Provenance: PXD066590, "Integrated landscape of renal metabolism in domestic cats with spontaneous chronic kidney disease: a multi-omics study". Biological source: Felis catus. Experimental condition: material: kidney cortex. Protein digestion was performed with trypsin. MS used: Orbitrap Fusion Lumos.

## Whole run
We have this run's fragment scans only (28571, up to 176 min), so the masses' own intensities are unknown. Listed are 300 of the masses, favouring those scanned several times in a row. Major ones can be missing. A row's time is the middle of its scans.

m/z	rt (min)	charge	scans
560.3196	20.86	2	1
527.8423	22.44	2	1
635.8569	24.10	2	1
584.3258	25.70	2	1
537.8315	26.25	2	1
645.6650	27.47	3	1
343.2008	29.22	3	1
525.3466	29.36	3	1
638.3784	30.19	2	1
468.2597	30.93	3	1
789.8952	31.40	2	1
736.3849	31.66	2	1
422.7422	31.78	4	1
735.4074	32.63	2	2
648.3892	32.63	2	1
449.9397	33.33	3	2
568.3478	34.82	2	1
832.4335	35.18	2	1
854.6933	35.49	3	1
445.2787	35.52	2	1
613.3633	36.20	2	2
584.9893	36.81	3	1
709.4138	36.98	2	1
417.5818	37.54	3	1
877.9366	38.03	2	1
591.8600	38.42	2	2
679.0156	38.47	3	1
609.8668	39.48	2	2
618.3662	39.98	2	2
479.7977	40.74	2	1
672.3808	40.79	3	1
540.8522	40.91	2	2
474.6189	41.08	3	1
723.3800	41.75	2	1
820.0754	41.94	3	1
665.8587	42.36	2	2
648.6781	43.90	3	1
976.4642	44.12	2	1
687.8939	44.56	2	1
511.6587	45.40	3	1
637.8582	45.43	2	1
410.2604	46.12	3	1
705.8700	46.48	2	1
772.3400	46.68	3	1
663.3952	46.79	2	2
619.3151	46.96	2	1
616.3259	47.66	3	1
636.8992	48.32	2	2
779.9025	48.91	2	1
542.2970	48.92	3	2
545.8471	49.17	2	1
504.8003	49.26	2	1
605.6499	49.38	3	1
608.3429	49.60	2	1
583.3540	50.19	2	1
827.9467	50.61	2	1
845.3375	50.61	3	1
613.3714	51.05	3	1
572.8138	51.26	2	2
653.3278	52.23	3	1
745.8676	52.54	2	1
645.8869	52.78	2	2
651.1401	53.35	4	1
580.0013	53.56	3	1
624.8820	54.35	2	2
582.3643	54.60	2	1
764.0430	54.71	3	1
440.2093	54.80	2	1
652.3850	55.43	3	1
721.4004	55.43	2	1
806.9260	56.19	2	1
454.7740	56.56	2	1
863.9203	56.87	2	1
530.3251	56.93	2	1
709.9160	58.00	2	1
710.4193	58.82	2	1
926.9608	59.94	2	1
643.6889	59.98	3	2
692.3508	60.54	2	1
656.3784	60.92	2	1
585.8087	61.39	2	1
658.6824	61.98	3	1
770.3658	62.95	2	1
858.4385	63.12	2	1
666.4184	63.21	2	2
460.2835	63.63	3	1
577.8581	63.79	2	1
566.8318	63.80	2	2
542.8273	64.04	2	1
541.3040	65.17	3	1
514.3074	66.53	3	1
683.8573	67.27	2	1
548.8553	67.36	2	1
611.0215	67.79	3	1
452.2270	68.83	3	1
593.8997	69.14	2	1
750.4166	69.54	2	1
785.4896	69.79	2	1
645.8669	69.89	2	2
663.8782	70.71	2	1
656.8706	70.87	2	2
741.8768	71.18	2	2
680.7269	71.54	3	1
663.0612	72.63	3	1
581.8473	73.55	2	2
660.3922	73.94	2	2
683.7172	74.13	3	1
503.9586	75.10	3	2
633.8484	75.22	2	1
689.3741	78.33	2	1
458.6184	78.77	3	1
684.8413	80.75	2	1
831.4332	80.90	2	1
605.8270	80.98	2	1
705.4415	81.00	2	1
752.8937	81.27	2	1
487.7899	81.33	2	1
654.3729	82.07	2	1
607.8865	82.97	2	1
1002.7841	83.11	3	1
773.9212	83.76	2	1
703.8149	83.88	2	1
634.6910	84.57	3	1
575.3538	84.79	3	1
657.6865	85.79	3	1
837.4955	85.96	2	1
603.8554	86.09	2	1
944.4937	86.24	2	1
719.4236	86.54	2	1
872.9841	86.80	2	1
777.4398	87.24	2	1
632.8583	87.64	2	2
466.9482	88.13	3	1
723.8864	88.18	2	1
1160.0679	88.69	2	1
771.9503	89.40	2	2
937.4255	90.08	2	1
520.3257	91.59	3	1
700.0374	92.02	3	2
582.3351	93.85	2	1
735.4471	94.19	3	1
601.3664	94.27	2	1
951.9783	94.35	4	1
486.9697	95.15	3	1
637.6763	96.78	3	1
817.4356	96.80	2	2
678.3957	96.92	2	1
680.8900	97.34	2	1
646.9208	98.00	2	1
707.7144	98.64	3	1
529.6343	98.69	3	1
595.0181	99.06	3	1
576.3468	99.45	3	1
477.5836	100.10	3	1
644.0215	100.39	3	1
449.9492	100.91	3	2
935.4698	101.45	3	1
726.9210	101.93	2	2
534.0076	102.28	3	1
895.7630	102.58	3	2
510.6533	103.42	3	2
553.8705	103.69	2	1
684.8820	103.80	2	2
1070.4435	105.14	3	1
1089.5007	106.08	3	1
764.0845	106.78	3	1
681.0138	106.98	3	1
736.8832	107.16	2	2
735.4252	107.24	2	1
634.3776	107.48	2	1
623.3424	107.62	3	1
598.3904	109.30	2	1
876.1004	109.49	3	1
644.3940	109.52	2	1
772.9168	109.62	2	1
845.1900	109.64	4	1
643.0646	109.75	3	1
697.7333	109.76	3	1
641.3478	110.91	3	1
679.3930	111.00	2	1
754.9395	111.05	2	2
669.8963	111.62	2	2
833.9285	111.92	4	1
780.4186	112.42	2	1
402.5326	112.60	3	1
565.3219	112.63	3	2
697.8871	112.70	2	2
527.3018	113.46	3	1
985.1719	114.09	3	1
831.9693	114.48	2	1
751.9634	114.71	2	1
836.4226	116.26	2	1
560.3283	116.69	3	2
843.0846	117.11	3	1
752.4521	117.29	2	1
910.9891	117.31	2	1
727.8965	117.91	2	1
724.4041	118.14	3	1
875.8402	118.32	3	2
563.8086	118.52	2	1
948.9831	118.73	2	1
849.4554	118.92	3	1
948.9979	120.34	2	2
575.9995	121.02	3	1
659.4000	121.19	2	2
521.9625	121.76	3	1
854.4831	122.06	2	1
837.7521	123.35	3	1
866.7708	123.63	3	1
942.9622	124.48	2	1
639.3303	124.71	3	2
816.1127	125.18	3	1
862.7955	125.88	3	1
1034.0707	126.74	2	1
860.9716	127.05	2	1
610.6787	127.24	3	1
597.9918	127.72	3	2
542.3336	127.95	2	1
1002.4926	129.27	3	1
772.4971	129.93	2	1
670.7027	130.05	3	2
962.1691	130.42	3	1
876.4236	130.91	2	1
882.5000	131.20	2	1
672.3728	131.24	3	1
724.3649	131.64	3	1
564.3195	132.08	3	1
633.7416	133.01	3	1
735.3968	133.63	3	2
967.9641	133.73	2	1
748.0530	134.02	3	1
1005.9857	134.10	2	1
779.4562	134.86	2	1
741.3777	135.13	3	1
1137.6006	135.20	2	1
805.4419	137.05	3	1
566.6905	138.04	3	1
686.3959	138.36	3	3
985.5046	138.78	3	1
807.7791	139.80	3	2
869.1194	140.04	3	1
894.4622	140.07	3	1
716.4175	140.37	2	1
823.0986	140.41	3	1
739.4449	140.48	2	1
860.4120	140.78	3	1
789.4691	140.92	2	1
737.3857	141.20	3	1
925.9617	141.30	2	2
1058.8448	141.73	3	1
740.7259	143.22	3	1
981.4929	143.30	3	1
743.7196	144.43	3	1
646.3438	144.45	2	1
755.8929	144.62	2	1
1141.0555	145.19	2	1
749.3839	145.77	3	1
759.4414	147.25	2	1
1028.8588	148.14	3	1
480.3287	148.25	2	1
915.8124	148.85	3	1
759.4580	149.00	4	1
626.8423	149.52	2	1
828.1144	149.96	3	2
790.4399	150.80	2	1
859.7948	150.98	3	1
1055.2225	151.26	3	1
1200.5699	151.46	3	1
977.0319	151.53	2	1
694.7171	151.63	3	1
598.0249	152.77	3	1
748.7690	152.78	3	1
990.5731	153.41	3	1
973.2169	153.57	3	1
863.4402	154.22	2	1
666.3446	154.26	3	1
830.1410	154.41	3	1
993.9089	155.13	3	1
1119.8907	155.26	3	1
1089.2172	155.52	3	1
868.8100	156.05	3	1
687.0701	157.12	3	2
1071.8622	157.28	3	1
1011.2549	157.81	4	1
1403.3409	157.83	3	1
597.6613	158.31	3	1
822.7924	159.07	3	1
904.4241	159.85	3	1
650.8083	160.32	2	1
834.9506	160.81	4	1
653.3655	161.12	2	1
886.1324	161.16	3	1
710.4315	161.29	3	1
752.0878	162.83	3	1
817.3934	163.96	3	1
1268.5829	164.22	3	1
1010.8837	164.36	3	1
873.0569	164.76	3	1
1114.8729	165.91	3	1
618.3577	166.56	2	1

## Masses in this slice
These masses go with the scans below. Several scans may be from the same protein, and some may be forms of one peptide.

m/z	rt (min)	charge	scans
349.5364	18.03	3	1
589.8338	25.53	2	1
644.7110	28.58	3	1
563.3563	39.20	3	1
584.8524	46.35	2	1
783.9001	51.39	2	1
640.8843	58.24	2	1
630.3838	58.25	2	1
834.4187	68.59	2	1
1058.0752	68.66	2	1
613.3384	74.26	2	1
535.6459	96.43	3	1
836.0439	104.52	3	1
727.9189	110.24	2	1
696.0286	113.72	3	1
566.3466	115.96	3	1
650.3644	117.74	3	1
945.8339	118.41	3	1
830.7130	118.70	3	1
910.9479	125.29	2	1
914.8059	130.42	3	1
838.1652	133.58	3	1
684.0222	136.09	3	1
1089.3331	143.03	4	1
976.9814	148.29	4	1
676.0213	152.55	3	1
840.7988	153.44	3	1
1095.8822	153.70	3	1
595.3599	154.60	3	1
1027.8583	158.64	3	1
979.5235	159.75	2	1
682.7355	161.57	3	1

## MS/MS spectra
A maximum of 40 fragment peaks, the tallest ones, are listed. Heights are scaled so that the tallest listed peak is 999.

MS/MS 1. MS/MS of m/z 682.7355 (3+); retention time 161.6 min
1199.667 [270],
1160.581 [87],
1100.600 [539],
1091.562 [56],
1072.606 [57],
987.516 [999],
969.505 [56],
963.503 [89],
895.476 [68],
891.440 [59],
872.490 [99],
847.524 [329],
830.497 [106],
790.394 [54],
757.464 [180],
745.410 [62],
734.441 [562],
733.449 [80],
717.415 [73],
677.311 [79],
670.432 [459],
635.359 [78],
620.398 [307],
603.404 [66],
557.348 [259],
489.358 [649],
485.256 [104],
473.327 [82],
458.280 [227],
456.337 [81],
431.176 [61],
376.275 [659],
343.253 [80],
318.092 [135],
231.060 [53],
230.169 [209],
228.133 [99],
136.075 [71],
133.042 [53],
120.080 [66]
Ions assigned:
mz,ion
376.275,y1 +K[+229.1629]
489.358,y2 +L
620.398,y3 +M
734.441,y4 +N
847.524,y5 +I
343.253,b1 +[+229.1629]-L
458.280,b2 +D
557.348,b3 +V
670.432,b4 +L
757.464,b5 +S
872.490,b6 +N[+0.9840]
987.516,b7 +D
1100.600,b8 +L
1199.667,b9 +V
717.415,y4-NH3
830.497,y5-NH3
969.505,b7-H2O
1072.606,a8
228.133,internal IN
231.060,internal N[+0.9840]D
318.092,internal SN[+0.9840]D
431.176,internal LSN[+0.9840]D
230.169,whole tag
Peptide matches:
* [+229.1629]-LDVLSN[+0.9840]DLVINMLK[+229.1629]	99%
Protein: Fructose-1,6-bisphosphatase 1 (FBP1, A0ABI7WF20)

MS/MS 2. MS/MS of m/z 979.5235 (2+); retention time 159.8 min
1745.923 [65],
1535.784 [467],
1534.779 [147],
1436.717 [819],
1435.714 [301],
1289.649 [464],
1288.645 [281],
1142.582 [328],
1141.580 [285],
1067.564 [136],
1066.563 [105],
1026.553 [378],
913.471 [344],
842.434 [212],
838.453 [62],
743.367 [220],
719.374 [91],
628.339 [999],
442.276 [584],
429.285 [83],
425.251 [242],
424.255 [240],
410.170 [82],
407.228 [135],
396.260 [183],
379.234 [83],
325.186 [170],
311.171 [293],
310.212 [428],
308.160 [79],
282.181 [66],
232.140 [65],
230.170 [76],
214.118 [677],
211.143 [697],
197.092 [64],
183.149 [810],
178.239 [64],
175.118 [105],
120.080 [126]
Ions assigned: nothing assigned
Peptide matches: none found

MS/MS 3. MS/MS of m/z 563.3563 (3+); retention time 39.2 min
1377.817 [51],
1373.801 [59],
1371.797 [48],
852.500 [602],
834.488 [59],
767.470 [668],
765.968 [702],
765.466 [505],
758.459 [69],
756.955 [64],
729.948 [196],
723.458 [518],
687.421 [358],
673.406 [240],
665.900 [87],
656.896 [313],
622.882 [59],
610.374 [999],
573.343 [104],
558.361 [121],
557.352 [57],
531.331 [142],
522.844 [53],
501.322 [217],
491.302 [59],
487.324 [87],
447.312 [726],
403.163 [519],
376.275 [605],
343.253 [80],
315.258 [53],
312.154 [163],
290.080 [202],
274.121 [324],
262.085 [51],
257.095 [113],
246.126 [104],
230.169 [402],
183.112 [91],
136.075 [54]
Ions assigned:
mz,ion
376.275,y1 +K[+229.1629]
491.302,y2 +D
687.421,y4 +PV
522.844,y5²⁺ +K[+229.1629]
558.361,y6²⁺ +A
622.882,y7²⁺ +E
673.406,y8²⁺ +T
343.253,b1 +[+229.1629]-L
573.343,b3 +TE
501.322,b5²⁺ +AK[+229.1629]
656.896,b8²⁺ +PVD
315.258,a1
557.352,p-H2O³⁺
312.154,internal PVD
230.169,whole tag
Peptide matches:
* [+229.1629]-LTEAK[+229.1629]PVDK[+229.1629]	99%
Protein: Large ribosomal subunit protein bL12 oligomerization domain-containing protein (MRPL12, A0ABI7ZN58)

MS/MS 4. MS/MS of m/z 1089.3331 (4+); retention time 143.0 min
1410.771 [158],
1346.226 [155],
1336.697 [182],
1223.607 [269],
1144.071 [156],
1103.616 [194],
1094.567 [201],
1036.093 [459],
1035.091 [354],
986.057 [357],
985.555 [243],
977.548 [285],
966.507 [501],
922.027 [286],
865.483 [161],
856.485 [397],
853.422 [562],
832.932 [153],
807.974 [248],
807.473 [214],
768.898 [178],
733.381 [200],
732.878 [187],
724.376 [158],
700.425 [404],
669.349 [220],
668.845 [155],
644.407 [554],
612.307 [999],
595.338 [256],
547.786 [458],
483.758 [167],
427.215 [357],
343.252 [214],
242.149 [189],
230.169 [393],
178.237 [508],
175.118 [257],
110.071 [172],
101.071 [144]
Ions assigned:
mz,ion
175.118,y1 +R
644.407,y6
856.485,y8 +PD
700.425,y11²⁺ +VSK[+229.1629]
807.473,y13²⁺ +VD
985.555,y16²⁺ +QID
1035.091,y17²⁺ +V
1103.616,y18²⁺ +H
343.252,b1 +[+229.1629]-L
595.338,b3 +HD
724.376,b4 +E
853.422,b5 +E
427.215,b5²⁺
966.507,b6 +I
483.758,b6²⁺
1094.567,b7 +Q
547.786,b7²⁺
1223.607,b8 +E
612.307,b8²⁺
1336.697,b9 +L
668.845,b9²⁺
732.878,b10²⁺ +Q
242.149,internal IQ
101.071,immonium Q
110.071,immonium H
230.169,whole tag
669.349,b9²⁺ isotope
733.381,b10²⁺ isotope
807.974,y13²⁺ isotope
986.057,y16²⁺ isotope
Peptide matches:
* [+229.1629]-LHDEEIQELQAQIQDQHVQIDVDVSK[+229.1629]PDLTAALR selected as M+1	85%
Protein: Vimentin (VIM, A0ABI7YXG4)

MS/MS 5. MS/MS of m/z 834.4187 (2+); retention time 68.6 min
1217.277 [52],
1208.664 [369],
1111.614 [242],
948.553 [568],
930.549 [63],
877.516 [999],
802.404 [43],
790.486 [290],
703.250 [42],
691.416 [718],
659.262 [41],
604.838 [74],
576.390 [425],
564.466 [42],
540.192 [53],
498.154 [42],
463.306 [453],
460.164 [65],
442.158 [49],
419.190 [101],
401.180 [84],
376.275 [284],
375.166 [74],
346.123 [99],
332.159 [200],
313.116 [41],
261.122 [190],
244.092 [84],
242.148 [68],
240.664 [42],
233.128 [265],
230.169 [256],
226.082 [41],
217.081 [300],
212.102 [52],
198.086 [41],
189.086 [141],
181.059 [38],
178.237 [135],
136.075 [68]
Ions assigned:
mz,ion
376.275,y1 +K[+229.1629]
463.306,y2 +S
576.390,y3 +L
691.416,y4 +D
790.486,y5 +V
877.516,y6 +S
948.553,y7 +A
1111.614,y8 +Y
1208.664,y9 +P
604.838,y9²⁺
217.081,b2 +SE
346.123,b3 +E
460.164,b4 +N
930.549,y7-H2O
442.158,b4-H2O
540.192,b5-NH3
703.250,b6-NH3
189.086,a2
212.102,internal NP
226.082,internal EN-H2O
233.128,internal PY-CO
244.092,internal EN
261.122,internal PY
332.159,internal PYA
375.166,internal NPY
419.190,internal PYAS
136.075,immonium Y
230.169,whole tag
Peptide matches:
* SEENPYASVDLSK[+229.1629]	99%
Protein: Angiotensin-converting enzyme 2 (ACE2, Q56H28)

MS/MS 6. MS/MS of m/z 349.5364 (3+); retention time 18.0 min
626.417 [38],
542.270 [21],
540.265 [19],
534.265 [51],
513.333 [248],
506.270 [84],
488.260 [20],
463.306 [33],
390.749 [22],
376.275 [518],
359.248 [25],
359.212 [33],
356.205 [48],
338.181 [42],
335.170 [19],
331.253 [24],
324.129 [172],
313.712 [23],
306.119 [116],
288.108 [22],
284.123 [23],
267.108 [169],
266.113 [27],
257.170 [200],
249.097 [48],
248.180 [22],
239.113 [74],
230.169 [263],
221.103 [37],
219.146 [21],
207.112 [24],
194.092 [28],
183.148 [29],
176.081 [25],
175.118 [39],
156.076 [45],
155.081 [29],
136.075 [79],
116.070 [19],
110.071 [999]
Ions assigned:
mz,ion
376.275,y1 +K[+229.1629]
513.333,y2 +H
257.170,y2²⁺
626.417,y3 +L
313.712,y3²⁺
390.749,y5²⁺ +GP
267.108,b2 +HE
324.129,b3 +G
534.265,b5 +PL
359.248,y1-NH3
249.097,b2-H2O
306.119,b3-H2O
239.113,a2
506.270,a5
155.081,internal GP
266.113,internal EGP-H2O
284.123,internal EGP
110.071,immonium H
230.169,whole tag
Peptide matches:
* HEGPLHK[+229.1629]	95%
Protein: Angiotensin-converting enzyme 2 (ACE2, Q56H28)

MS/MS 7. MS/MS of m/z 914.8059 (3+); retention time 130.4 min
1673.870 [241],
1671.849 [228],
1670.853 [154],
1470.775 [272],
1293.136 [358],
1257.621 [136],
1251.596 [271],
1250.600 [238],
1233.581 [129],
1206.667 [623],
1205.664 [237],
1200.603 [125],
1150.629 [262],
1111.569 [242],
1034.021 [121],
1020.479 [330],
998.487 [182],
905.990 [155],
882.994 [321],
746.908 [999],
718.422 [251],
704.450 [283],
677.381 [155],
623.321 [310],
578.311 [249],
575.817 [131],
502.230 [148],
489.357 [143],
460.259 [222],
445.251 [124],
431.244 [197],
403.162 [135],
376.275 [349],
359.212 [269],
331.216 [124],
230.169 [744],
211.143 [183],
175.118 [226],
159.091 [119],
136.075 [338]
Ions assigned:
mz,ion
376.275,y1 +K[+229.1629]
489.357,y2 +I
704.450,y4 +QS
1150.629,y8
575.817,y8²⁺
746.908,y10²⁺ +WR
431.244,b2 +[+229.1629]-NS
578.311,b3 +F
677.381,b4 +V
1250.600,b9
1233.581,b9-NH3
403.162,internal TDW
136.075,immonium Y
159.091,immonium W
230.169,whole tag
1251.596,b9 isotope
Peptide matches:
* [+229.1629]-NSFVGWNTDWRPYADQSIK[+229.1629]	90%
Protein: Angiotensin-converting enzyme 2 (ACE2, Q56H28)

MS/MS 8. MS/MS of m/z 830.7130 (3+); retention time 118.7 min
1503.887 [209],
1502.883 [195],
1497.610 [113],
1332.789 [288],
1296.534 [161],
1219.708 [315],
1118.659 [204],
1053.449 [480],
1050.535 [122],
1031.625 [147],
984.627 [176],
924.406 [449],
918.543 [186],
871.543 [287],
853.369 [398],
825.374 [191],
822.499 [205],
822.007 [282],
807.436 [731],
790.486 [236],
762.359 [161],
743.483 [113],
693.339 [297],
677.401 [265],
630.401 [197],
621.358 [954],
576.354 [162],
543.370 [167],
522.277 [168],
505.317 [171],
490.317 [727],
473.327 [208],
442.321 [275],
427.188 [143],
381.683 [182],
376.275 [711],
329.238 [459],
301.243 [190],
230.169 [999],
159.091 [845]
Ions assigned:
mz,ion
376.275,y1 +K[+229.1629]
490.317,y2 +N
621.358,y3 +M
807.436,y4 +W
1050.535,y6 +GW
522.277,b2 +[+229.1629]-YE
693.339,b4 +GN
853.369,b5 +C[+57.0215]
924.406,b6 +A
1053.449,b7 +E
1296.534,b9 +QD
1497.610,b12 +GSG
825.374,a5
159.091,immonium W
230.169,whole tag
Peptide matches:
* [+229.1629]-YEGNC[+57.0215]AEQDGSGWWMNK[+229.1629]	99%
Protein: Fibrinogen C-terminal domain-containing protein (FGG, A0ABI7YZQ5)
Likely interfering peptide: [+229.1629]-VITSLQLTAEK[+229.1629], 2+, precursor 831.02. Ions: b2 442.321, y2 505.317, b3 543.370, y3 576.354, b4 630.401, y4 677.401, b5 743.483, y5 790.486, b6 871.543, y6 918.543, b7 984.627, y7 1031.625, y8 1118.659, y9 1219.708, y10 1332.789

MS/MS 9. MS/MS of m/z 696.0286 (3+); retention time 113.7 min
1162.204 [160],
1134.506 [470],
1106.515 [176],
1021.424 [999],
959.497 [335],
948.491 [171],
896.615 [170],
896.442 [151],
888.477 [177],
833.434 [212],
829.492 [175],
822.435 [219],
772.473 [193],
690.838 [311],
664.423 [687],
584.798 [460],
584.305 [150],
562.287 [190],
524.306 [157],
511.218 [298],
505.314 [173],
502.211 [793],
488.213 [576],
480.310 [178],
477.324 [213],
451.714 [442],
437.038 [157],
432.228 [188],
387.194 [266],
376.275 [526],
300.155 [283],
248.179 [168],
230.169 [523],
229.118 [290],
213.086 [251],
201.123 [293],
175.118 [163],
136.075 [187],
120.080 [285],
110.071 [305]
Ions assigned: nothing assigned
Peptide matches: none found

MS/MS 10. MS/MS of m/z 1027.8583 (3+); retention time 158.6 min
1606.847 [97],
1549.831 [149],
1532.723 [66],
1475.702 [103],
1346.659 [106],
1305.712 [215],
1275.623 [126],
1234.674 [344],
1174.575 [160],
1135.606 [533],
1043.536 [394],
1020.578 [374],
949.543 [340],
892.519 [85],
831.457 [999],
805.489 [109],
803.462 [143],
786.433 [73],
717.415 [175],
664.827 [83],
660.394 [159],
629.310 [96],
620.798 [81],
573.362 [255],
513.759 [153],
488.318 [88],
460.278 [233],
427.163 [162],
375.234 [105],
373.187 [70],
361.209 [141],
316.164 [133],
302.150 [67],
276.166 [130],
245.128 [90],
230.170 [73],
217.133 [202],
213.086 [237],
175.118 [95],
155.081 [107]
Ions assigned:
mz,ion
175.118,y1 +R
276.166,y2 +T
375.234,y3 +V
488.318,y4 +L
805.489,y7 +GFL
892.519,y8 +S
949.543,y9 +G
1020.578,y10 +A
1135.606,y11 +D
1234.674,y12 +V
1305.712,y13 +A
1549.831,y15 +PF
1606.847,y16 +G
361.209,b1 +[+229.1629]-M
460.278,b2 +V
573.362,b3 +L
660.394,b4 +S
717.415,b5 +G
831.457,b6 +N
1043.536,b8 +PD
1174.575,b9 +M
1275.623,b10 +T
1346.659,b11 +A
1475.702,b12 +E
1532.723,b13 +G
803.462,a6
155.081,internal GP
213.086,internal PD
217.133,internal PF-CO
245.128,internal PF
302.150,internal GPF
316.164,internal PFA
373.187,internal GPFA
230.170,whole tag
Peptide matches:
* [+229.1629]-MVLSGNPDMTAEGPFAVDAGSGFLLVTR	99%
Protein: Cadherin domain-containing protein (CDH16, A0ABI7W4K3)

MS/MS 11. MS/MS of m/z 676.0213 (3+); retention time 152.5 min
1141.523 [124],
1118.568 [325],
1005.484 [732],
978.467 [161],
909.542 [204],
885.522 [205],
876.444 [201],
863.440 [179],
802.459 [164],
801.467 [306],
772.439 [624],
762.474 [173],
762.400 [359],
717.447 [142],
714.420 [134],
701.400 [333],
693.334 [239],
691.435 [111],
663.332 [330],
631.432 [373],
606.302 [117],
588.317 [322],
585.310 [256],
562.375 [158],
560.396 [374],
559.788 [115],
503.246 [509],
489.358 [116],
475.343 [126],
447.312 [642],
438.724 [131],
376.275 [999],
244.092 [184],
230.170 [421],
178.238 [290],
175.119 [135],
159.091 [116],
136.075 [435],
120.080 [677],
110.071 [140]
Ions assigned:
mz,ion
175.119,y1 +R
606.302,y5
693.334,y6 +S
863.440,y8 +GL
978.467,y9 +N[+0.9840]
1141.523,y10 +Y
663.332,y12²⁺ +AL
588.317,b4
701.400,b5 +L
772.439,b6 +A
885.522,b7 +L
136.075,immonium Y
230.170,whole tag
Peptide matches:
* [+229.1629]-SDGVLALYN[+0.9840]GLSASLC[+57.0215]R	99%
Protein: Large ribosomal subunit protein bL12 oligomerization domain-containing protein (MRPL12, A0ABI7ZN58)

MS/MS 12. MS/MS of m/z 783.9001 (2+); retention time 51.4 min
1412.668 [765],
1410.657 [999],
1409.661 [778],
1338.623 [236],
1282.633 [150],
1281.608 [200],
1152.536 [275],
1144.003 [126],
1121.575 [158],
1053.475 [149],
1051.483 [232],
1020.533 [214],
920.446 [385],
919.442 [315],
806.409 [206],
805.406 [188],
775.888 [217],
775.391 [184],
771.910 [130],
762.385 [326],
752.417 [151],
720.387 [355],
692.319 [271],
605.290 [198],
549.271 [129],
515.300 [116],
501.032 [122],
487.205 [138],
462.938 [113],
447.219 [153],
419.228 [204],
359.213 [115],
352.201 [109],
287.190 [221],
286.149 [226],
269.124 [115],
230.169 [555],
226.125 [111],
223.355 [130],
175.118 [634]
Ions assigned:
mz,ion
175.118,y1 +R
762.385,y6
287.190,b1 +[+229.1629]-G
447.219,b2 +C[+57.0215]
605.290,b4 +TG
692.319,b5 +S
805.406,b6 +L
919.442,b7 +N
286.149,y2-NH3
419.228,a2
230.169,whole tag
Peptide matches:
* [+229.1629]-GC[+57.0215]TGSLNMTLQR	99%
Protein: PDZ and LIM domain 5 (PDLIM5, A0ABI7XWW3)

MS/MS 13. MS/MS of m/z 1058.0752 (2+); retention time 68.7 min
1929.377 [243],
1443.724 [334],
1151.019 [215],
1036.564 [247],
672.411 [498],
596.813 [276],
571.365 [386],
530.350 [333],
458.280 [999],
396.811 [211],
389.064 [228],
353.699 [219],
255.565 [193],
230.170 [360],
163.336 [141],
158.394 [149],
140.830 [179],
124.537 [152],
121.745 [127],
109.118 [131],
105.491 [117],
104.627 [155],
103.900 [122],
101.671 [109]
Ions assigned:
mz,ion
530.350,y3 +GPK[+229.1629]
1443.724,y13
458.280,b2 +[+229.1629]-LD
571.365,b3 +I
672.411,b4 +T
230.170,whole tag
Peptide matches:
* [+229.1629]-LDITPNSGTTGNNAGPK[+229.1629]	90%
Protein: N-myc downstream-regulated gene 1 protein (NDRG1, A0ABI7WCY6)

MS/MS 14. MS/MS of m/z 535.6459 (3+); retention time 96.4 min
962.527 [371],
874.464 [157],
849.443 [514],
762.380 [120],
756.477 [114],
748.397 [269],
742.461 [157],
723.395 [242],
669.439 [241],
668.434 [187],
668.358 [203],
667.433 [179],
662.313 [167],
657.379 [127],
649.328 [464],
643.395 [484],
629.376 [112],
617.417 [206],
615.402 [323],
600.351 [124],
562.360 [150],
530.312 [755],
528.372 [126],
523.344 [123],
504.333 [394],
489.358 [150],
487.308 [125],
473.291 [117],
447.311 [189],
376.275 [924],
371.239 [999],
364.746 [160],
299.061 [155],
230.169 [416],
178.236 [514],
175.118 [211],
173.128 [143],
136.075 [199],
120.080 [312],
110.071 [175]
Ions assigned:
mz,ion
175.118,y1 +R
371.239,y3 +PV
649.328,y5 +YD
748.397,y6 +V
849.443,y7 +T
962.527,y8 +L
473.291,b2 +DK[+229.1629]
530.312,b3 +G
643.395,b4 +I
756.477,b5 +L
615.402,a4
528.372,internal K[+229.1629]GI
136.075,immonium Y
230.169,whole tag
Peptide matches:
* DK[+229.1629]GILTVYDPVR	99%
Protein: Lysosome-associated membrane glycoprotein 2 (LAMP2, A0ABI7VUZ0)

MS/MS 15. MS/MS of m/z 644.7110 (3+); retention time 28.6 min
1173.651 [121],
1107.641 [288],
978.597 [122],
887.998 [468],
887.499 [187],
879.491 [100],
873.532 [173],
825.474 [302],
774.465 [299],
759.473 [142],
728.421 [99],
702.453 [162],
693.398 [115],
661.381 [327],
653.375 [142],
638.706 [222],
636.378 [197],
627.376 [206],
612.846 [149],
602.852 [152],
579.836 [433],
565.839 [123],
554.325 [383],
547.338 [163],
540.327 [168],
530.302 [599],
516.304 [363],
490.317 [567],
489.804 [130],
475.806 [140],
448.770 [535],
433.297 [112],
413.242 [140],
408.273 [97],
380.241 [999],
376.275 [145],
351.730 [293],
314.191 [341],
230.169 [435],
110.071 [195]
Ions assigned:
mz,ion
376.275,y1 +K[+229.1629]
433.297,y2 +G
490.317,y3 +G
627.376,y4 +H
314.191,y4²⁺
728.421,y5 +T
825.474,y6 +P
413.242,y6²⁺
702.453,b2 +[+229.1629]-K[+229.1629]D
351.730,b2²⁺
408.273,b3²⁺ +L
978.597,b4 +Y
489.804,b4²⁺
1107.641,b5 +E
554.325,b5²⁺
602.852,b6²⁺ +P
653.375,b7²⁺ +T
638.706,p-H2O³⁺
110.071,immonium H
230.169,whole tag
Peptide matches:
* [+229.1629]-K[+229.1629]DLYEPTHGGK[+229.1629]	99%
Protein: 3'-phosphoadenosine 5'-phosphosulfate synthase 2 (PAPSS2, A0ABI7WD07)

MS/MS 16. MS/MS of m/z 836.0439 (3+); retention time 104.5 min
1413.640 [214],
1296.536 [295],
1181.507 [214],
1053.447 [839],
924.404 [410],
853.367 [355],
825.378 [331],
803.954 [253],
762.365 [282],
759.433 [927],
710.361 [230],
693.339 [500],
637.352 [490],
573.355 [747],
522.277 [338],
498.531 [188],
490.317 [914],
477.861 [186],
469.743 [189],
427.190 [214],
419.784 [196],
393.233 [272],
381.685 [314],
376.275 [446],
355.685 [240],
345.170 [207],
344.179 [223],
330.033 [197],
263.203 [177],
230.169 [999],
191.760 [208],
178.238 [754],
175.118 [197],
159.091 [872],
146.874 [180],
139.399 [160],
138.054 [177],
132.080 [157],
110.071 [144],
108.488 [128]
Against scan 8, this peptide measures about 15.99 Da heavier. The peaks in common include that scan's b2, b4, b5, b6, b7, b9, y1 and y2. Moved by the same mass: scan 8's y3 to 637.352.
Ions assigned:
mz,ion
376.275,y1 +K[+229.1629]
490.317,y2 +N
637.352,y3 +M[+15.9949]
393.233,b1 +[+229.1629]-Y
522.277,b2 +E
693.339,b4 +GN
853.367,b5 +C[+57.0215]
924.404,b6 +A
1053.447,b7 +E
1181.507,b8 +Q
1296.536,b9 +D
573.355,y3-CH4SO
759.433,y4-CH4SO
825.378,a5
159.091,immonium W
230.169,whole tag
Peptide matches:
* [+229.1629]-YEGNC[+57.0215]AEQDGSGWWM[+15.9949]NK[+229.1629]	99%
Protein: Fibrinogen C-terminal domain-containing protein (FGG, A0ABI7YZQ5)

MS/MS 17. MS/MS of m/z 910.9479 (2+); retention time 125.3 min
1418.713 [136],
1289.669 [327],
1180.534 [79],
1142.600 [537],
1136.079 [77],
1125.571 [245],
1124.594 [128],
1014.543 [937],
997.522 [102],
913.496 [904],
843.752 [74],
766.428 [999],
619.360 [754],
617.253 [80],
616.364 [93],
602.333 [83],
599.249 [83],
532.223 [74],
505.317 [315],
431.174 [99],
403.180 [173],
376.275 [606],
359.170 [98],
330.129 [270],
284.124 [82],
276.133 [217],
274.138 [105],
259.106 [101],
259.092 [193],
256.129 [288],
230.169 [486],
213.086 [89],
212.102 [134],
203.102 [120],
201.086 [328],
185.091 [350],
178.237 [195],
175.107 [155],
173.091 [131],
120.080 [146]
Ions assigned:
mz,ion
376.275,y1 +K[+229.1629]
505.317,y2 +E
619.360,y3 +N
766.428,y4 +F
913.496,y5 +F
1014.543,y6 +T
1142.600,y7 +Q
1289.669,y8 +F
1418.713,y9 +E
203.102,b2 +TT
274.138,b3 +A
403.180,b4 +E
532.223,b5 +E
602.333,y3-NH3
997.522,y6-NH3
1124.594,y7-H2O
1125.571,y7-NH3
185.091,b2-H2O
256.129,b3-H2O
175.107,a2
173.091,internal TA
201.086,internal AE
259.092,internal EE
276.133,internal FQ
330.129,internal AEE
431.174,internal TAEE
120.080,immonium F
230.169,whole tag
Peptide matches:
* TTAEEFQTFFNEK[+229.1629]	99%
Protein: Prothrombin (F2, A0ABI7XSQ2)

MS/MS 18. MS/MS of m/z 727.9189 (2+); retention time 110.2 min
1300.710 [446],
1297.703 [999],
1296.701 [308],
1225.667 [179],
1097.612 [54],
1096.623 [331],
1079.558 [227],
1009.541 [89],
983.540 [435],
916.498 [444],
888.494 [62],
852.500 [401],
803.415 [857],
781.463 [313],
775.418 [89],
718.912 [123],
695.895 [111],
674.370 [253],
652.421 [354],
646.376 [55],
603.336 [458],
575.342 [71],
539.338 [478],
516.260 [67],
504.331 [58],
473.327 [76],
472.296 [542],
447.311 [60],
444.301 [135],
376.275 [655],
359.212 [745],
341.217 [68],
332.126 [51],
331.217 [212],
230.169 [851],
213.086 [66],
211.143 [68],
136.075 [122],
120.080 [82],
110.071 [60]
Ions assigned:
mz,ion
376.275,y1 +K[+229.1629]
539.338,y2 +Y
652.421,y3 +I
781.463,y4 +E
852.500,y5 +A
983.540,y6 +M
1096.623,y7 +I
359.212,b1 +[+229.1629]-E
472.296,b2 +I
603.336,b3 +M
674.370,b4 +A
803.415,b5 +E
916.498,b6 +I
1079.558,b7 +Y
331.217,a1
444.301,a2
575.342,a3
646.376,a4
775.418,a5
718.912,p-H2O²⁺
332.126,internal MAE
136.075,immonium Y
230.169,whole tag
Peptide matches:
* [+229.1629]-EIMAEIYK[+229.1629]	99%
Protein: Cathepsin B (CTSB, A0ABI7WT34)

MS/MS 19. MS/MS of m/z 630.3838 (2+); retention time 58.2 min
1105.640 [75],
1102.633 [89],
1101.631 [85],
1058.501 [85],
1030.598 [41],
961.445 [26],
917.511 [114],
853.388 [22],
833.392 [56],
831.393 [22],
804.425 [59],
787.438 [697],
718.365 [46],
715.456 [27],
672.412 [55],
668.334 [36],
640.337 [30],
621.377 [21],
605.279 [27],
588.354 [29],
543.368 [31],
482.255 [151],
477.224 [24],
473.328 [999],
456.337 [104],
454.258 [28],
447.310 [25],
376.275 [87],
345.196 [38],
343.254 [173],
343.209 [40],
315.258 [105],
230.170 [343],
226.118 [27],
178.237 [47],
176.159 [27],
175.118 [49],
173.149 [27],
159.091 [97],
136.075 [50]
Ions assigned:
mz,ion
376.275,y1 +K[+229.1629]
473.328,y2 +P
588.354,y3 +D
804.425,y5 +SE
917.511,y6 +L
343.254,b1 +[+229.1629]-I
456.337,b2 +L
543.368,b3 +S
672.412,b4 +E
787.438,b5 +D
315.258,a1
621.377,p-H2O²⁺
230.170,whole tag
Peptide matches:
* [+229.1629]-ILSEDPK[+229.1629]	95%
Protein: VOC domain-containing protein (MCEE, A0ABI7X4Y2)

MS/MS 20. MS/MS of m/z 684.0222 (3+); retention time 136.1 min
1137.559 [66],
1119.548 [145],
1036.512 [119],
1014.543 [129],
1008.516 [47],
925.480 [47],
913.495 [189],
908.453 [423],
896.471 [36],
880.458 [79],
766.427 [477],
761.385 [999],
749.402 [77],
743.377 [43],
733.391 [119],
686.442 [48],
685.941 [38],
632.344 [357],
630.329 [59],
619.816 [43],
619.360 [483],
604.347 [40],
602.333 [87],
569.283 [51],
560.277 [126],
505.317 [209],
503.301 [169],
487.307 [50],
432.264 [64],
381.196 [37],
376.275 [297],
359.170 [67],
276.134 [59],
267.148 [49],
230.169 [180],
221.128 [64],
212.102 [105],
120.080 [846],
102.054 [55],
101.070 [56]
Against scan 17, this peptide measures about 229.16 Da heavier. The peaks in common include scan 17's y1, y2, y3, y4, y5 and y6. Shifted by that mass: that scan's b2 to 432.264, b3 to 503.301, b4 to 632.344, b5 to 761.385.
Ions assigned:
mz,ion
376.275,y1 +K[+229.1629]
505.317,y2 +E
619.360,y3 +N
766.427,y4 +F
913.495,y5 +F
1014.543,y6 +T
432.264,b2 +[+229.1629]-TT
503.301,b3 +A
632.344,b4 +E
761.385,b5 +E
908.453,b6 +F
1036.512,b7 +Q
1137.559,b8 +T
487.307,y2-H2O
602.333,y3-NH3
749.402,y4-NH3
896.471,y5-NH3
743.377,b5-H2O
1119.548,b8-H2O
604.347,a4
733.391,a5
880.458,a6
1008.516,a7
276.134,internal FQ
101.070,immonium Q
102.054,immonium E
120.080,immonium F
230.169,whole tag
Peptide matches:
* [+229.1629]-TTAEEFQTFFNEK[+229.1629]	99%
Protein: Prothrombin (F2, A0ABI7XSQ2)

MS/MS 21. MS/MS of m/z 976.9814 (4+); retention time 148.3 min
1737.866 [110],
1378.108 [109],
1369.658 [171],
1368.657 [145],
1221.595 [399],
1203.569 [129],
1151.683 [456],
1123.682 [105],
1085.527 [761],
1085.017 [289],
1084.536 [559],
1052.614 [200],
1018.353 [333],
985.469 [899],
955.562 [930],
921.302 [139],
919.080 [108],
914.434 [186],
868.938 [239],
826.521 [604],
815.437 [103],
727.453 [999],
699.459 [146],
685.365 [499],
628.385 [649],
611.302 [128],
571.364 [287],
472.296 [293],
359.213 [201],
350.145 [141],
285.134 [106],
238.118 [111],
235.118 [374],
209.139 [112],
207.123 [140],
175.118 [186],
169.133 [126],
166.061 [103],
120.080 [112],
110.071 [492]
Ions assigned:
mz,ion
175.118,y1 +R
685.365,y5
914.434,y7 +ND
985.469,y8 +A
1084.536,y9 +V
1221.595,y10 +H
611.302,y10²⁺
1368.657,y11 +F
868.938,y15²⁺
359.213,b1 +[+229.1629]-E
472.296,b2 +I
571.364,b3 +V
628.385,b4 +G
727.453,b5 +V
826.521,b6 +V
955.562,b7 +E
1052.614,b8 +P
1151.683,b9 +V
815.437,b13²⁺
1085.017,b17²⁺
699.459,a5
1123.682,a9
207.123,internal PH-CO
235.118,internal PH
285.134,internal FH
350.145,internal PHD
110.071,immonium H
120.080,immonium F
1369.658,y11 isotope
Peptide matches:
* [+229.1629]-EIVGVVEPVPHDETYC[+57.0215]DPASLFHVANDYSFIR	99%
Protein: Angiotensin-converting enzyme 2 (ACE2, Q56H28)

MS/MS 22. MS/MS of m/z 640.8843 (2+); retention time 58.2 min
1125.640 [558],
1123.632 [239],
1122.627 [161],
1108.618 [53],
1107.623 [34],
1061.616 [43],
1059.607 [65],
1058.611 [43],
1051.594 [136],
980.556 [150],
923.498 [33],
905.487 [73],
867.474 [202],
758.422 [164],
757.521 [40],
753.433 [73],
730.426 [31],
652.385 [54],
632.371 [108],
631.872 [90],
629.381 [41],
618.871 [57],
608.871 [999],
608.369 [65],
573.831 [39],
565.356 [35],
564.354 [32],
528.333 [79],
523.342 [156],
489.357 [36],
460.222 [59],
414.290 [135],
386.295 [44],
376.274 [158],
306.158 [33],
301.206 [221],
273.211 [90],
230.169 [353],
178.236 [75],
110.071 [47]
Ions assigned:
mz,ion
376.274,y1 +K[+229.1629]
523.342,y2 +F
652.385,y3 +E
753.433,y4 +T
867.474,y5 +N
980.556,y6 +I
301.206,b1 +[+229.1629]-A
414.290,b2 +I
528.333,b3 +N
629.381,b4 +T
758.422,b5 +E
905.487,b6 +F
273.211,a1
386.295,a2
730.426,a5
631.872,p-H2O²⁺
632.371,p-NH3²⁺
230.169,whole tag
Peptide matches:
* [+229.1629]-AINTEFK[+229.1629]	99%
Protein: Vimentin (VIM, A0ABI7YXG4)

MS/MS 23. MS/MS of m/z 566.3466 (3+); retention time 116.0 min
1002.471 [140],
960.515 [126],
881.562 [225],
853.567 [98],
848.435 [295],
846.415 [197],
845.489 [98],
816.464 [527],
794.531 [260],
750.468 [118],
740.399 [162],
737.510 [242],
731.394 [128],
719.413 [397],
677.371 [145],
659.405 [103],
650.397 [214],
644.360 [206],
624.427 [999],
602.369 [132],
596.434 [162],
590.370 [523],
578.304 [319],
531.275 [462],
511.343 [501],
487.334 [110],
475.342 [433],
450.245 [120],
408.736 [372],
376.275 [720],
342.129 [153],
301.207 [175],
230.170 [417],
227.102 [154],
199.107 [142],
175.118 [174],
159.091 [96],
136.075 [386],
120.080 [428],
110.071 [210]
Ions assigned:
mz,ion
376.275,y1 +K[+229.1629]
475.342,y2 +V
590.370,y3 +D
719.413,y4 +E
816.464,y5 +P
408.736,y5²⁺
960.515,y7 +GS
301.207,b1 +[+229.1629]-A
511.343,b3 +PI
624.427,b4 +I
737.510,b5 +L
794.531,b6 +G
881.562,b7 +S
596.434,a4
853.567,a7
199.107,internal PE-CO
227.102,internal PE
342.129,internal PED
230.170,whole tag
Peptide matches:
* [+229.1629]-APIILGSPEDVK[+229.1629]	99%
Protein: Fructose-1,6-bisphosphatase 1 (FBP1, A0ABI7WF20)

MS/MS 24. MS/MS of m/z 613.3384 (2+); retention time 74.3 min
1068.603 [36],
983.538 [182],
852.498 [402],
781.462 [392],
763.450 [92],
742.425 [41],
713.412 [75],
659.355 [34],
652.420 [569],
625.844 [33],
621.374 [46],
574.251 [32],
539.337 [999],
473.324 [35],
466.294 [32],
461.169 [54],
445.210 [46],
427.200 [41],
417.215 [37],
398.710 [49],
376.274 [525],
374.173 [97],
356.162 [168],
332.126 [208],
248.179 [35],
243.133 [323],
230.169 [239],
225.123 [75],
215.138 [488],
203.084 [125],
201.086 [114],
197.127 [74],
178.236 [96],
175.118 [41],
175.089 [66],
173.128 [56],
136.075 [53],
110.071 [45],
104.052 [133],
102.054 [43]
Relative to scan 18, this peptide measures about 229.16 Da lighter. Recurring here: scan 18's y1, y2, y3, y4, y5 and y6. Moved by the same mass: scan 18's b2 to 243.133, b3 to 374.173, b4 to 445.210, b5 to 574.251.
Ions assigned:
mz,ion
376.274,y1 +K[+229.1629]
539.337,y2 +Y
652.420,y3 +I
781.462,y4 +E
852.498,y5 +A
983.538,y6 +M
243.133,b2 +EI
374.173,b3 +M
445.210,b4 +A
574.251,b5 +E
763.450,y4-H2O
225.123,b2-H2O
356.162,b3-H2O
427.200,b4-H2O
102.054,a1
215.138,a2
417.215,a4
175.089,internal MA-CO
201.086,internal AE
203.084,internal MA
332.126,internal MAE
104.052,immonium M
136.075,immonium Y
230.169,whole tag
Peptide matches:
* EIMAEIYK[+229.1629]	99%
Protein: Cathepsin B (CTSB, A0ABI7WT34)

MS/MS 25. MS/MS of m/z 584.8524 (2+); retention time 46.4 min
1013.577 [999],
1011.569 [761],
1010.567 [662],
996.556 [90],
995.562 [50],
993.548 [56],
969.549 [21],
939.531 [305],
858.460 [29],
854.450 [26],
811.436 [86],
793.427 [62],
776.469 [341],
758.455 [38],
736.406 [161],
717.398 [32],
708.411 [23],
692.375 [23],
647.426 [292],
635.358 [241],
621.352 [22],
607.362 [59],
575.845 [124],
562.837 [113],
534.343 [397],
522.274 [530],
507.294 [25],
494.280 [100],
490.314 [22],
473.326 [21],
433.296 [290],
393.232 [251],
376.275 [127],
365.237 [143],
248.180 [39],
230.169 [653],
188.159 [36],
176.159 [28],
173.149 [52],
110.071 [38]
Ions assigned: nothing assigned
Peptide matches: no reliable match

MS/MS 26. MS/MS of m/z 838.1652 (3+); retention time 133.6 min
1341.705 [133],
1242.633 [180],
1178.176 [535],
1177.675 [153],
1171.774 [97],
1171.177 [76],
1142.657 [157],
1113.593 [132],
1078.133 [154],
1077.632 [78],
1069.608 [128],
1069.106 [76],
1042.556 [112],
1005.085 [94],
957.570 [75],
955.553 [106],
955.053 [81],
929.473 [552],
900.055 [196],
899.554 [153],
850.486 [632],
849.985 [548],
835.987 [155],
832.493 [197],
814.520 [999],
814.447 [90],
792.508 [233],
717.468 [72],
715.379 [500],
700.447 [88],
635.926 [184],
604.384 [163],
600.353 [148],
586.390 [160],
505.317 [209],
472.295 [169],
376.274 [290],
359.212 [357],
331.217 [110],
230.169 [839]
Ions assigned:
mz,ion
376.274,y1 +K[+229.1629]
505.317,y2 +E
604.384,y3 +V
717.468,y4 +L
814.520,y5 +P
1171.774,y6 +K[+229.1629]
586.390,y6²⁺
635.926,y7²⁺ +V
700.447,y8²⁺ +E
792.508,y10²⁺ +LA
899.554,y12²⁺ +VD
1077.632,y15²⁺ +LQD
359.212,b1 +[+229.1629]-E
472.295,b2 +L
600.353,b3 +Q
715.379,b4 +D
814.447,b5 +V
929.473,b6 +D
1042.556,b7 +L
1113.593,b8 +A
1242.633,b9 +E
1341.705,b10 +V
849.985,b11²⁺ +K[+229.1629]
955.053,b13²⁺ +PL
1069.106,b15²⁺ +VE
331.217,a1
832.493,p-NH3³⁺
230.169,whole tag
850.486,b11²⁺ isotope
900.055,y12²⁺ isotope
955.553,b13²⁺ isotope
1069.608,b15²⁺ isotope
1078.133,y15²⁺ isotope
Peptide matches:
* [+229.1629]-ELQDVDLAEVK[+229.1629]PLVEK[+229.1629]	99%
Protein: N-myc downstream-regulated gene 1 protein (NDRG1, A0ABI7WCY6)

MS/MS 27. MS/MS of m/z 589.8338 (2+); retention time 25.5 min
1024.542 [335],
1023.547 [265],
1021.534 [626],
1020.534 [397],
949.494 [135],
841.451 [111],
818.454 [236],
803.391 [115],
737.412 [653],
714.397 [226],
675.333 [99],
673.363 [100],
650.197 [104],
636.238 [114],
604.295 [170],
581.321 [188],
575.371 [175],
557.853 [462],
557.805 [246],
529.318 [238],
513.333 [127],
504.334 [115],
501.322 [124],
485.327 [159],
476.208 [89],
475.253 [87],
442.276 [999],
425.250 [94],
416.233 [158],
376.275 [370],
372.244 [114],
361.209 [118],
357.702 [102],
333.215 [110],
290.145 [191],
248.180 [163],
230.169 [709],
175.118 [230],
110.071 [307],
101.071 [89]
Ions assigned:
mz,ion
376.275,y1 +K[+229.1629]
504.334,y3 +GA
575.371,y4 +A
818.454,y6 +NE
361.209,b1 +[+229.1629]-M
475.253,b2 +N
604.295,b3 +E
675.333,b4 +A
803.391,b6 +GA
333.215,a1
581.321,p-NH3²⁺
230.169,whole tag
Peptide matches:
* [+229.1629]-MNEAGAK[+229.1629]	99%
Protein: Angiotensin-converting enzyme 2 (ACE2, Q56H28)

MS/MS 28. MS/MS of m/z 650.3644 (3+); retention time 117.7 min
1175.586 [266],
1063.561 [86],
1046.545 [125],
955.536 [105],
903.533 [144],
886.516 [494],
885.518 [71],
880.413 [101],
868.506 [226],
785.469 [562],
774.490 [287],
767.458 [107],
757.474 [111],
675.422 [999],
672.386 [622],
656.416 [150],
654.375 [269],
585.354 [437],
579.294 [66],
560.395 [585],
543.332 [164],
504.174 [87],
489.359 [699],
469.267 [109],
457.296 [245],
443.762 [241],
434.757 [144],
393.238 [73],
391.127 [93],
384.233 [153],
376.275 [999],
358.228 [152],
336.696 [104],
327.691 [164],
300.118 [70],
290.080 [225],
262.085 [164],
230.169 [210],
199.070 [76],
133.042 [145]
Ions assigned:
mz,ion
376.275,y1 +K[+229.1629]
489.359,y2 +L
560.395,y3 +A
675.422,y4 +D
774.490,y5 +V
903.533,y6 +E
1063.561,y7 +C[+57.0215]
358.228,b1 +[+229.1629]-Q
457.296,b2 +V
585.354,b3 +Q
672.386,b4 +S
785.469,b5 +L
886.516,b6 +T
1046.545,b7 +C[+57.0215]
1175.586,b8 +E
885.518,y6-H2O
654.375,b4-H2O
767.458,b5-H2O
868.506,b6-H2O
757.474,a5
262.085,internal TC[+57.0215]
290.080,internal C[+57.0215]E
391.127,internal TC[+57.0215]E
504.174,internal C[+57.0215]EVD
133.042,immonium C(cam)
230.169,whole tag
Peptide matches:
* [+229.1629]-QVQSLTC[+57.0215]EVDALK[+229.1629]	99%
Protein: Vimentin (VIM, A0ABI7YXG4)

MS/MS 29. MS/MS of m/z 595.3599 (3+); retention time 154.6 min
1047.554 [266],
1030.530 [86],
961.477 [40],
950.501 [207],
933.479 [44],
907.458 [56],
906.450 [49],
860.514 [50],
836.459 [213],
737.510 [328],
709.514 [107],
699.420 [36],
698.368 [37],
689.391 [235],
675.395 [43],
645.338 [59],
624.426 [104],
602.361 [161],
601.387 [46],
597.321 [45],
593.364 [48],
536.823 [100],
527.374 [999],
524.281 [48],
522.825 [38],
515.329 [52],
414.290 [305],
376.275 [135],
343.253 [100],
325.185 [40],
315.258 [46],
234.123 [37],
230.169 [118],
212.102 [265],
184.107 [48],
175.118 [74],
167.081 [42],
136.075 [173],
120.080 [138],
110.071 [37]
Ions assigned:
mz,ion
175.118,y1 +R
515.329,y4 +LNL
602.361,y5 +S
689.391,y6 +S
836.459,y7 +F
950.501,y8 +N
1047.554,y9 +P
524.281,y9²⁺
343.253,b1 +[+229.1629]-I
414.290,b2 +A
527.374,b3 +L
624.426,b4 +P
737.510,b5 +L
933.479,y8-NH3
1030.530,y9-NH3
315.258,a1
709.514,a5
184.107,internal PN-CO
212.102,internal PN
325.185,internal LPN
120.080,immonium F
230.169,whole tag
Peptide matches:
* [+229.1629]-IALPLPNFSSLNLR	99%
Protein: Vimentin (VIM, A0ABI7YXG4)

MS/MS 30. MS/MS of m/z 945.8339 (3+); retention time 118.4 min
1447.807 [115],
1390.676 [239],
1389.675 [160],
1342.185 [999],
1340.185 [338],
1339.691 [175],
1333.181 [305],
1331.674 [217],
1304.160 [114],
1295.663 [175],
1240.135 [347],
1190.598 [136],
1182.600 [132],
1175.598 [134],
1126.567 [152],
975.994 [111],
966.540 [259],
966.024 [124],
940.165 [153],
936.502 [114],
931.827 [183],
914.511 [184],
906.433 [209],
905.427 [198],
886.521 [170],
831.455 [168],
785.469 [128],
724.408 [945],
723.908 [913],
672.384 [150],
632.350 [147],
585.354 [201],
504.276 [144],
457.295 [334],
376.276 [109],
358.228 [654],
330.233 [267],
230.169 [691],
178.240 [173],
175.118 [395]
Against scan 28, the neutral mass is about 886.41 Da heavier. Recurring here: scan 28's b1, b2, b3, b4, b5, b6 and b8.
Ions assigned:
mz,ion
175.118,y1 +R
504.276,y4 +SLE
905.427,y8
723.908,y11²⁺ +ALK[+229.1629]
358.228,b1 +[+229.1629]-Q
457.295,b2 +V
585.354,b3 +Q
672.384,b4 +S
785.469,b5 +L
886.521,b6 +T
1175.598,b8 +C[+57.0215]E
1389.675,b10 +VD
966.024,b13²⁺ +ALK[+229.1629]
330.233,a1
940.165,p-NH3³⁺
230.169,whole tag
724.408,y11²⁺ isotope
906.433,y8 isotope
1390.676,b10 isotope
Peptide matches:
* [+229.1629]-QVQSLTC[+57.0215]EVDALK[+229.1629]GTNESLER	99%
Protein: Vimentin (VIM, A0ABI7YXG4)

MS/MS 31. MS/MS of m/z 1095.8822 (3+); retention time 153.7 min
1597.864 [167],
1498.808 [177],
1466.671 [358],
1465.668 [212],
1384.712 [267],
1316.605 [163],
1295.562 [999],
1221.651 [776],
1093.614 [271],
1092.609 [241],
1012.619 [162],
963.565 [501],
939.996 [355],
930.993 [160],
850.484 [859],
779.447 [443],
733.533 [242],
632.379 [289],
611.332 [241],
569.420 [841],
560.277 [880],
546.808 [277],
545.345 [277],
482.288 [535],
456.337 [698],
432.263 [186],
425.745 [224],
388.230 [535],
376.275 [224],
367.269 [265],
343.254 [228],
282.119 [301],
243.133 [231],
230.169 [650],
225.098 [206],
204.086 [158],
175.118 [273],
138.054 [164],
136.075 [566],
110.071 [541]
Ions assigned:
mz,ion
175.118,y1 +R
388.230,y3 +NV
560.277,y5 +GD
1295.562,y11
1465.668,y13 +GI
432.263,b2 +[+229.1629]-TT
545.345,b3 +I
632.379,b4 +S
779.447,b5 +F
850.484,b6 +A
963.565,b7 +L
1092.609,b8 +E
1221.651,b9 +E
1384.712,b10 +Y
225.098,internal SH
243.133,internal LE
282.119,internal SHG
110.071,immonium H
136.075,immonium Y
230.169,whole tag
1093.614,b8 isotope
1466.671,y13 isotope
Peptide matches:
* [+229.1629]-TTISFALEEYLVSHGIPC[+57.0215]YSLDGDNVR	99%
Protein: 3'-phosphoadenosine 5'-phosphosulfate synthase 2 (PAPSS2, A0ABI7WD07)

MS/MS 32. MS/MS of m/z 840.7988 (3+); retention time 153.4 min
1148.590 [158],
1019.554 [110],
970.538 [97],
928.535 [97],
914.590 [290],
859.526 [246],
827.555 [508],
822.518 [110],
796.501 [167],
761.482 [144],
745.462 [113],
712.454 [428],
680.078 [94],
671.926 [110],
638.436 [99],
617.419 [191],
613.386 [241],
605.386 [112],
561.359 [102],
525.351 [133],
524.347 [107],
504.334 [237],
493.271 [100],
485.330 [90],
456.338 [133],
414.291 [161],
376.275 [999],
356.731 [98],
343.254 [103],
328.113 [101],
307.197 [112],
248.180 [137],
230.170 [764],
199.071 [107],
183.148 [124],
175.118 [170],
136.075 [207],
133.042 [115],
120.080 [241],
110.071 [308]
Ions assigned:
mz,ion
376.275,y1 +K[+229.1629]
504.334,y2 +Q
617.419,y3 +L
827.555,y5 +PL
914.590,y6 +S
414.291,b2 +[+229.1629]-AL
485.330,b3 +A
613.386,b4 +Q
712.454,b5 +V
859.526,b6 +F
1019.554,b7 +C[+57.0215]
1148.590,b8 +E
120.080,immonium F
133.042,immonium C(cam)
230.170,whole tag
Peptide matches:
* [+229.1629]-ALAQVFC[+57.0215]EESELSPLLQK[+229.1629]	99%
Protein: Sec1 family domain containing 2 (SCFD2, A0ABI7VZZ9)

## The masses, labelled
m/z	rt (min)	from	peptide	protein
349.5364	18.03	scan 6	HEGPLHK[+229.1629]	ACE2
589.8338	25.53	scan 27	[+229.1629]-MNEAGAK[+229.1629]	ACE2
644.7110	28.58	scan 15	[+229.1629]-K[+229.1629]DLYEPTHGGK[+229.1629]	PAPSS2
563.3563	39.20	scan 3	[+229.1629]-LTEAK[+229.1629]PVDK[+229.1629]	MRPL12
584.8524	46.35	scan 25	unassigned	-
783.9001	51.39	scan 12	[+229.1629]-GC[+57.0215]TGSLNMTLQR	PDLIM5
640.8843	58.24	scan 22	[+229.1629]-AINTEFK[+229.1629]	VIM
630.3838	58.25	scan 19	[+229.1629]-ILSEDPK[+229.1629]	MCEE
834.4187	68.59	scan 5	SEENPYASVDLSK[+229.1629]	ACE2
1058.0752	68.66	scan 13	[+229.1629]-LDITPNSGTTGNNAGPK[+229.1629]	NDRG1
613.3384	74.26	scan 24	EIMAEIYK[+229.1629]	CTSB
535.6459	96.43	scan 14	DK[+229.1629]GILTVYDPVR	LAMP2
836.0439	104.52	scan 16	[+229.1629]-YEGNC[+57.0215]AEQDGSGWWM[+15.9949]NK[+229.1629]	FGG
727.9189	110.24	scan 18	[+229.1629]-EIMAEIYK[+229.1629]	CTSB
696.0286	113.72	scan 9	unassigned	-
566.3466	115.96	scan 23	[+229.1629]-APIILGSPEDVK[+229.1629]	FBP1
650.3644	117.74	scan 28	[+229.1629]-QVQSLTC[+57.0215]EVDALK[+229.1629]	VIM
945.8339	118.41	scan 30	[+229.1629]-QVQSLTC[+57.0215]EVDALK[+229.1629]GTNESLER	VIM
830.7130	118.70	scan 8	[+229.1629]-YEGNC[+57.0215]AEQDGSGWWMNK[+229.1629]	FGG
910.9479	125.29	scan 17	TTAEEFQTFFNEK[+229.1629]	Prothrombin (A0ABI7XSQ2)
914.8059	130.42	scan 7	[+229.1629]-NSFVGWNTDWRPYADQSIK[+229.1629]	ACE2
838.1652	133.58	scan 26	[+229.1629]-ELQDVDLAEVK[+229.1629]PLVEK[+229.1629]	NDRG1
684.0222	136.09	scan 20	[+229.1629]-TTAEEFQTFFNEK[+229.1629]	Prothrombin (A0ABI7XSQ2)
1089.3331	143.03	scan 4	[+229.1629]-LHDEEIQELQAQIQDQHVQIDVDVSK[+229.1629]PDLTAALR selected as M+1	VIM
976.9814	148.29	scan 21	[+229.1629]-EIVGVVEPVPHDETYC[+57.0215]DPASLFHVANDYSFIR	ACE2
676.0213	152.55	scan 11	[+229.1629]-SDGVLALYN[+0.9840]GLSASLC[+57.0215]R	MRPL12
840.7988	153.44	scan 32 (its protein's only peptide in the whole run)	[+229.1629]-ALAQVFC[+57.0215]EESELSPLLQK[+229.1629]	SCFD2 (rests on one peptide)
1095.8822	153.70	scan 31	[+229.1629]-TTISFALEEYLVSHGIPC[+57.0215]YSLDGDNVR	PAPSS2
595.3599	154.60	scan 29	[+229.1629]-IALPLPNFSSLNLR	VIM
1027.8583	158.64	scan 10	[+229.1629]-MVLSGNPDMTAEGPFAVDAGSGFLLVTR	CDH16
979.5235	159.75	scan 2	unassigned	-
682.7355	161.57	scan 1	[+229.1629]-LDVLSN[+0.9840]DLVINMLK[+229.1629]	FBP1

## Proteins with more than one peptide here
- Scans 1 and 23: 2 peptides of Fructose-1,6-bisphosphatase 1 (FBP1, A0ABI7WF20). These scans cover residues 74-87 and 315-326 of its 338 residues.
- Scans 3 and 11: 2 peptides of Large ribosomal subunit protein bL12 oligomerization domain-containing protein (MRPL12, A0ABI7ZN58). These scans cover residues 134-142 and 183-199 of its 416 residues.
- Scans 4, 22, 28, 29 and 30: 5 peptides of Vimentin (VIM, A0ABI7YXG4). These scans cover residues 91-97, 237-270, 322-342 and 411-424 of its 466 residues.
- Scans 5, 6, 7, 21 and 27: 5 peptides of Angiotensin-converting enzyme 2 (ACE2, Q56H28). These scans cover residues 62-68, 483-514, 535-541, 601-619 and 776-788 of its 805 residues.
- Scans 13 and 26: 2 peptides of N-myc downstream-regulated gene 1 protein (NDRG1, A0ABI7WCY6). These scans cover residues 4-19 and 411-427 of its 433 residues.
- Scans 15 and 31: 2 peptides of 3'-phosphoadenosine 5'-phosphosulfate synthase 2 (PAPSS2, A0ABI7WD07). These scans cover residues 67-93 and 535-545 of its 626 residues.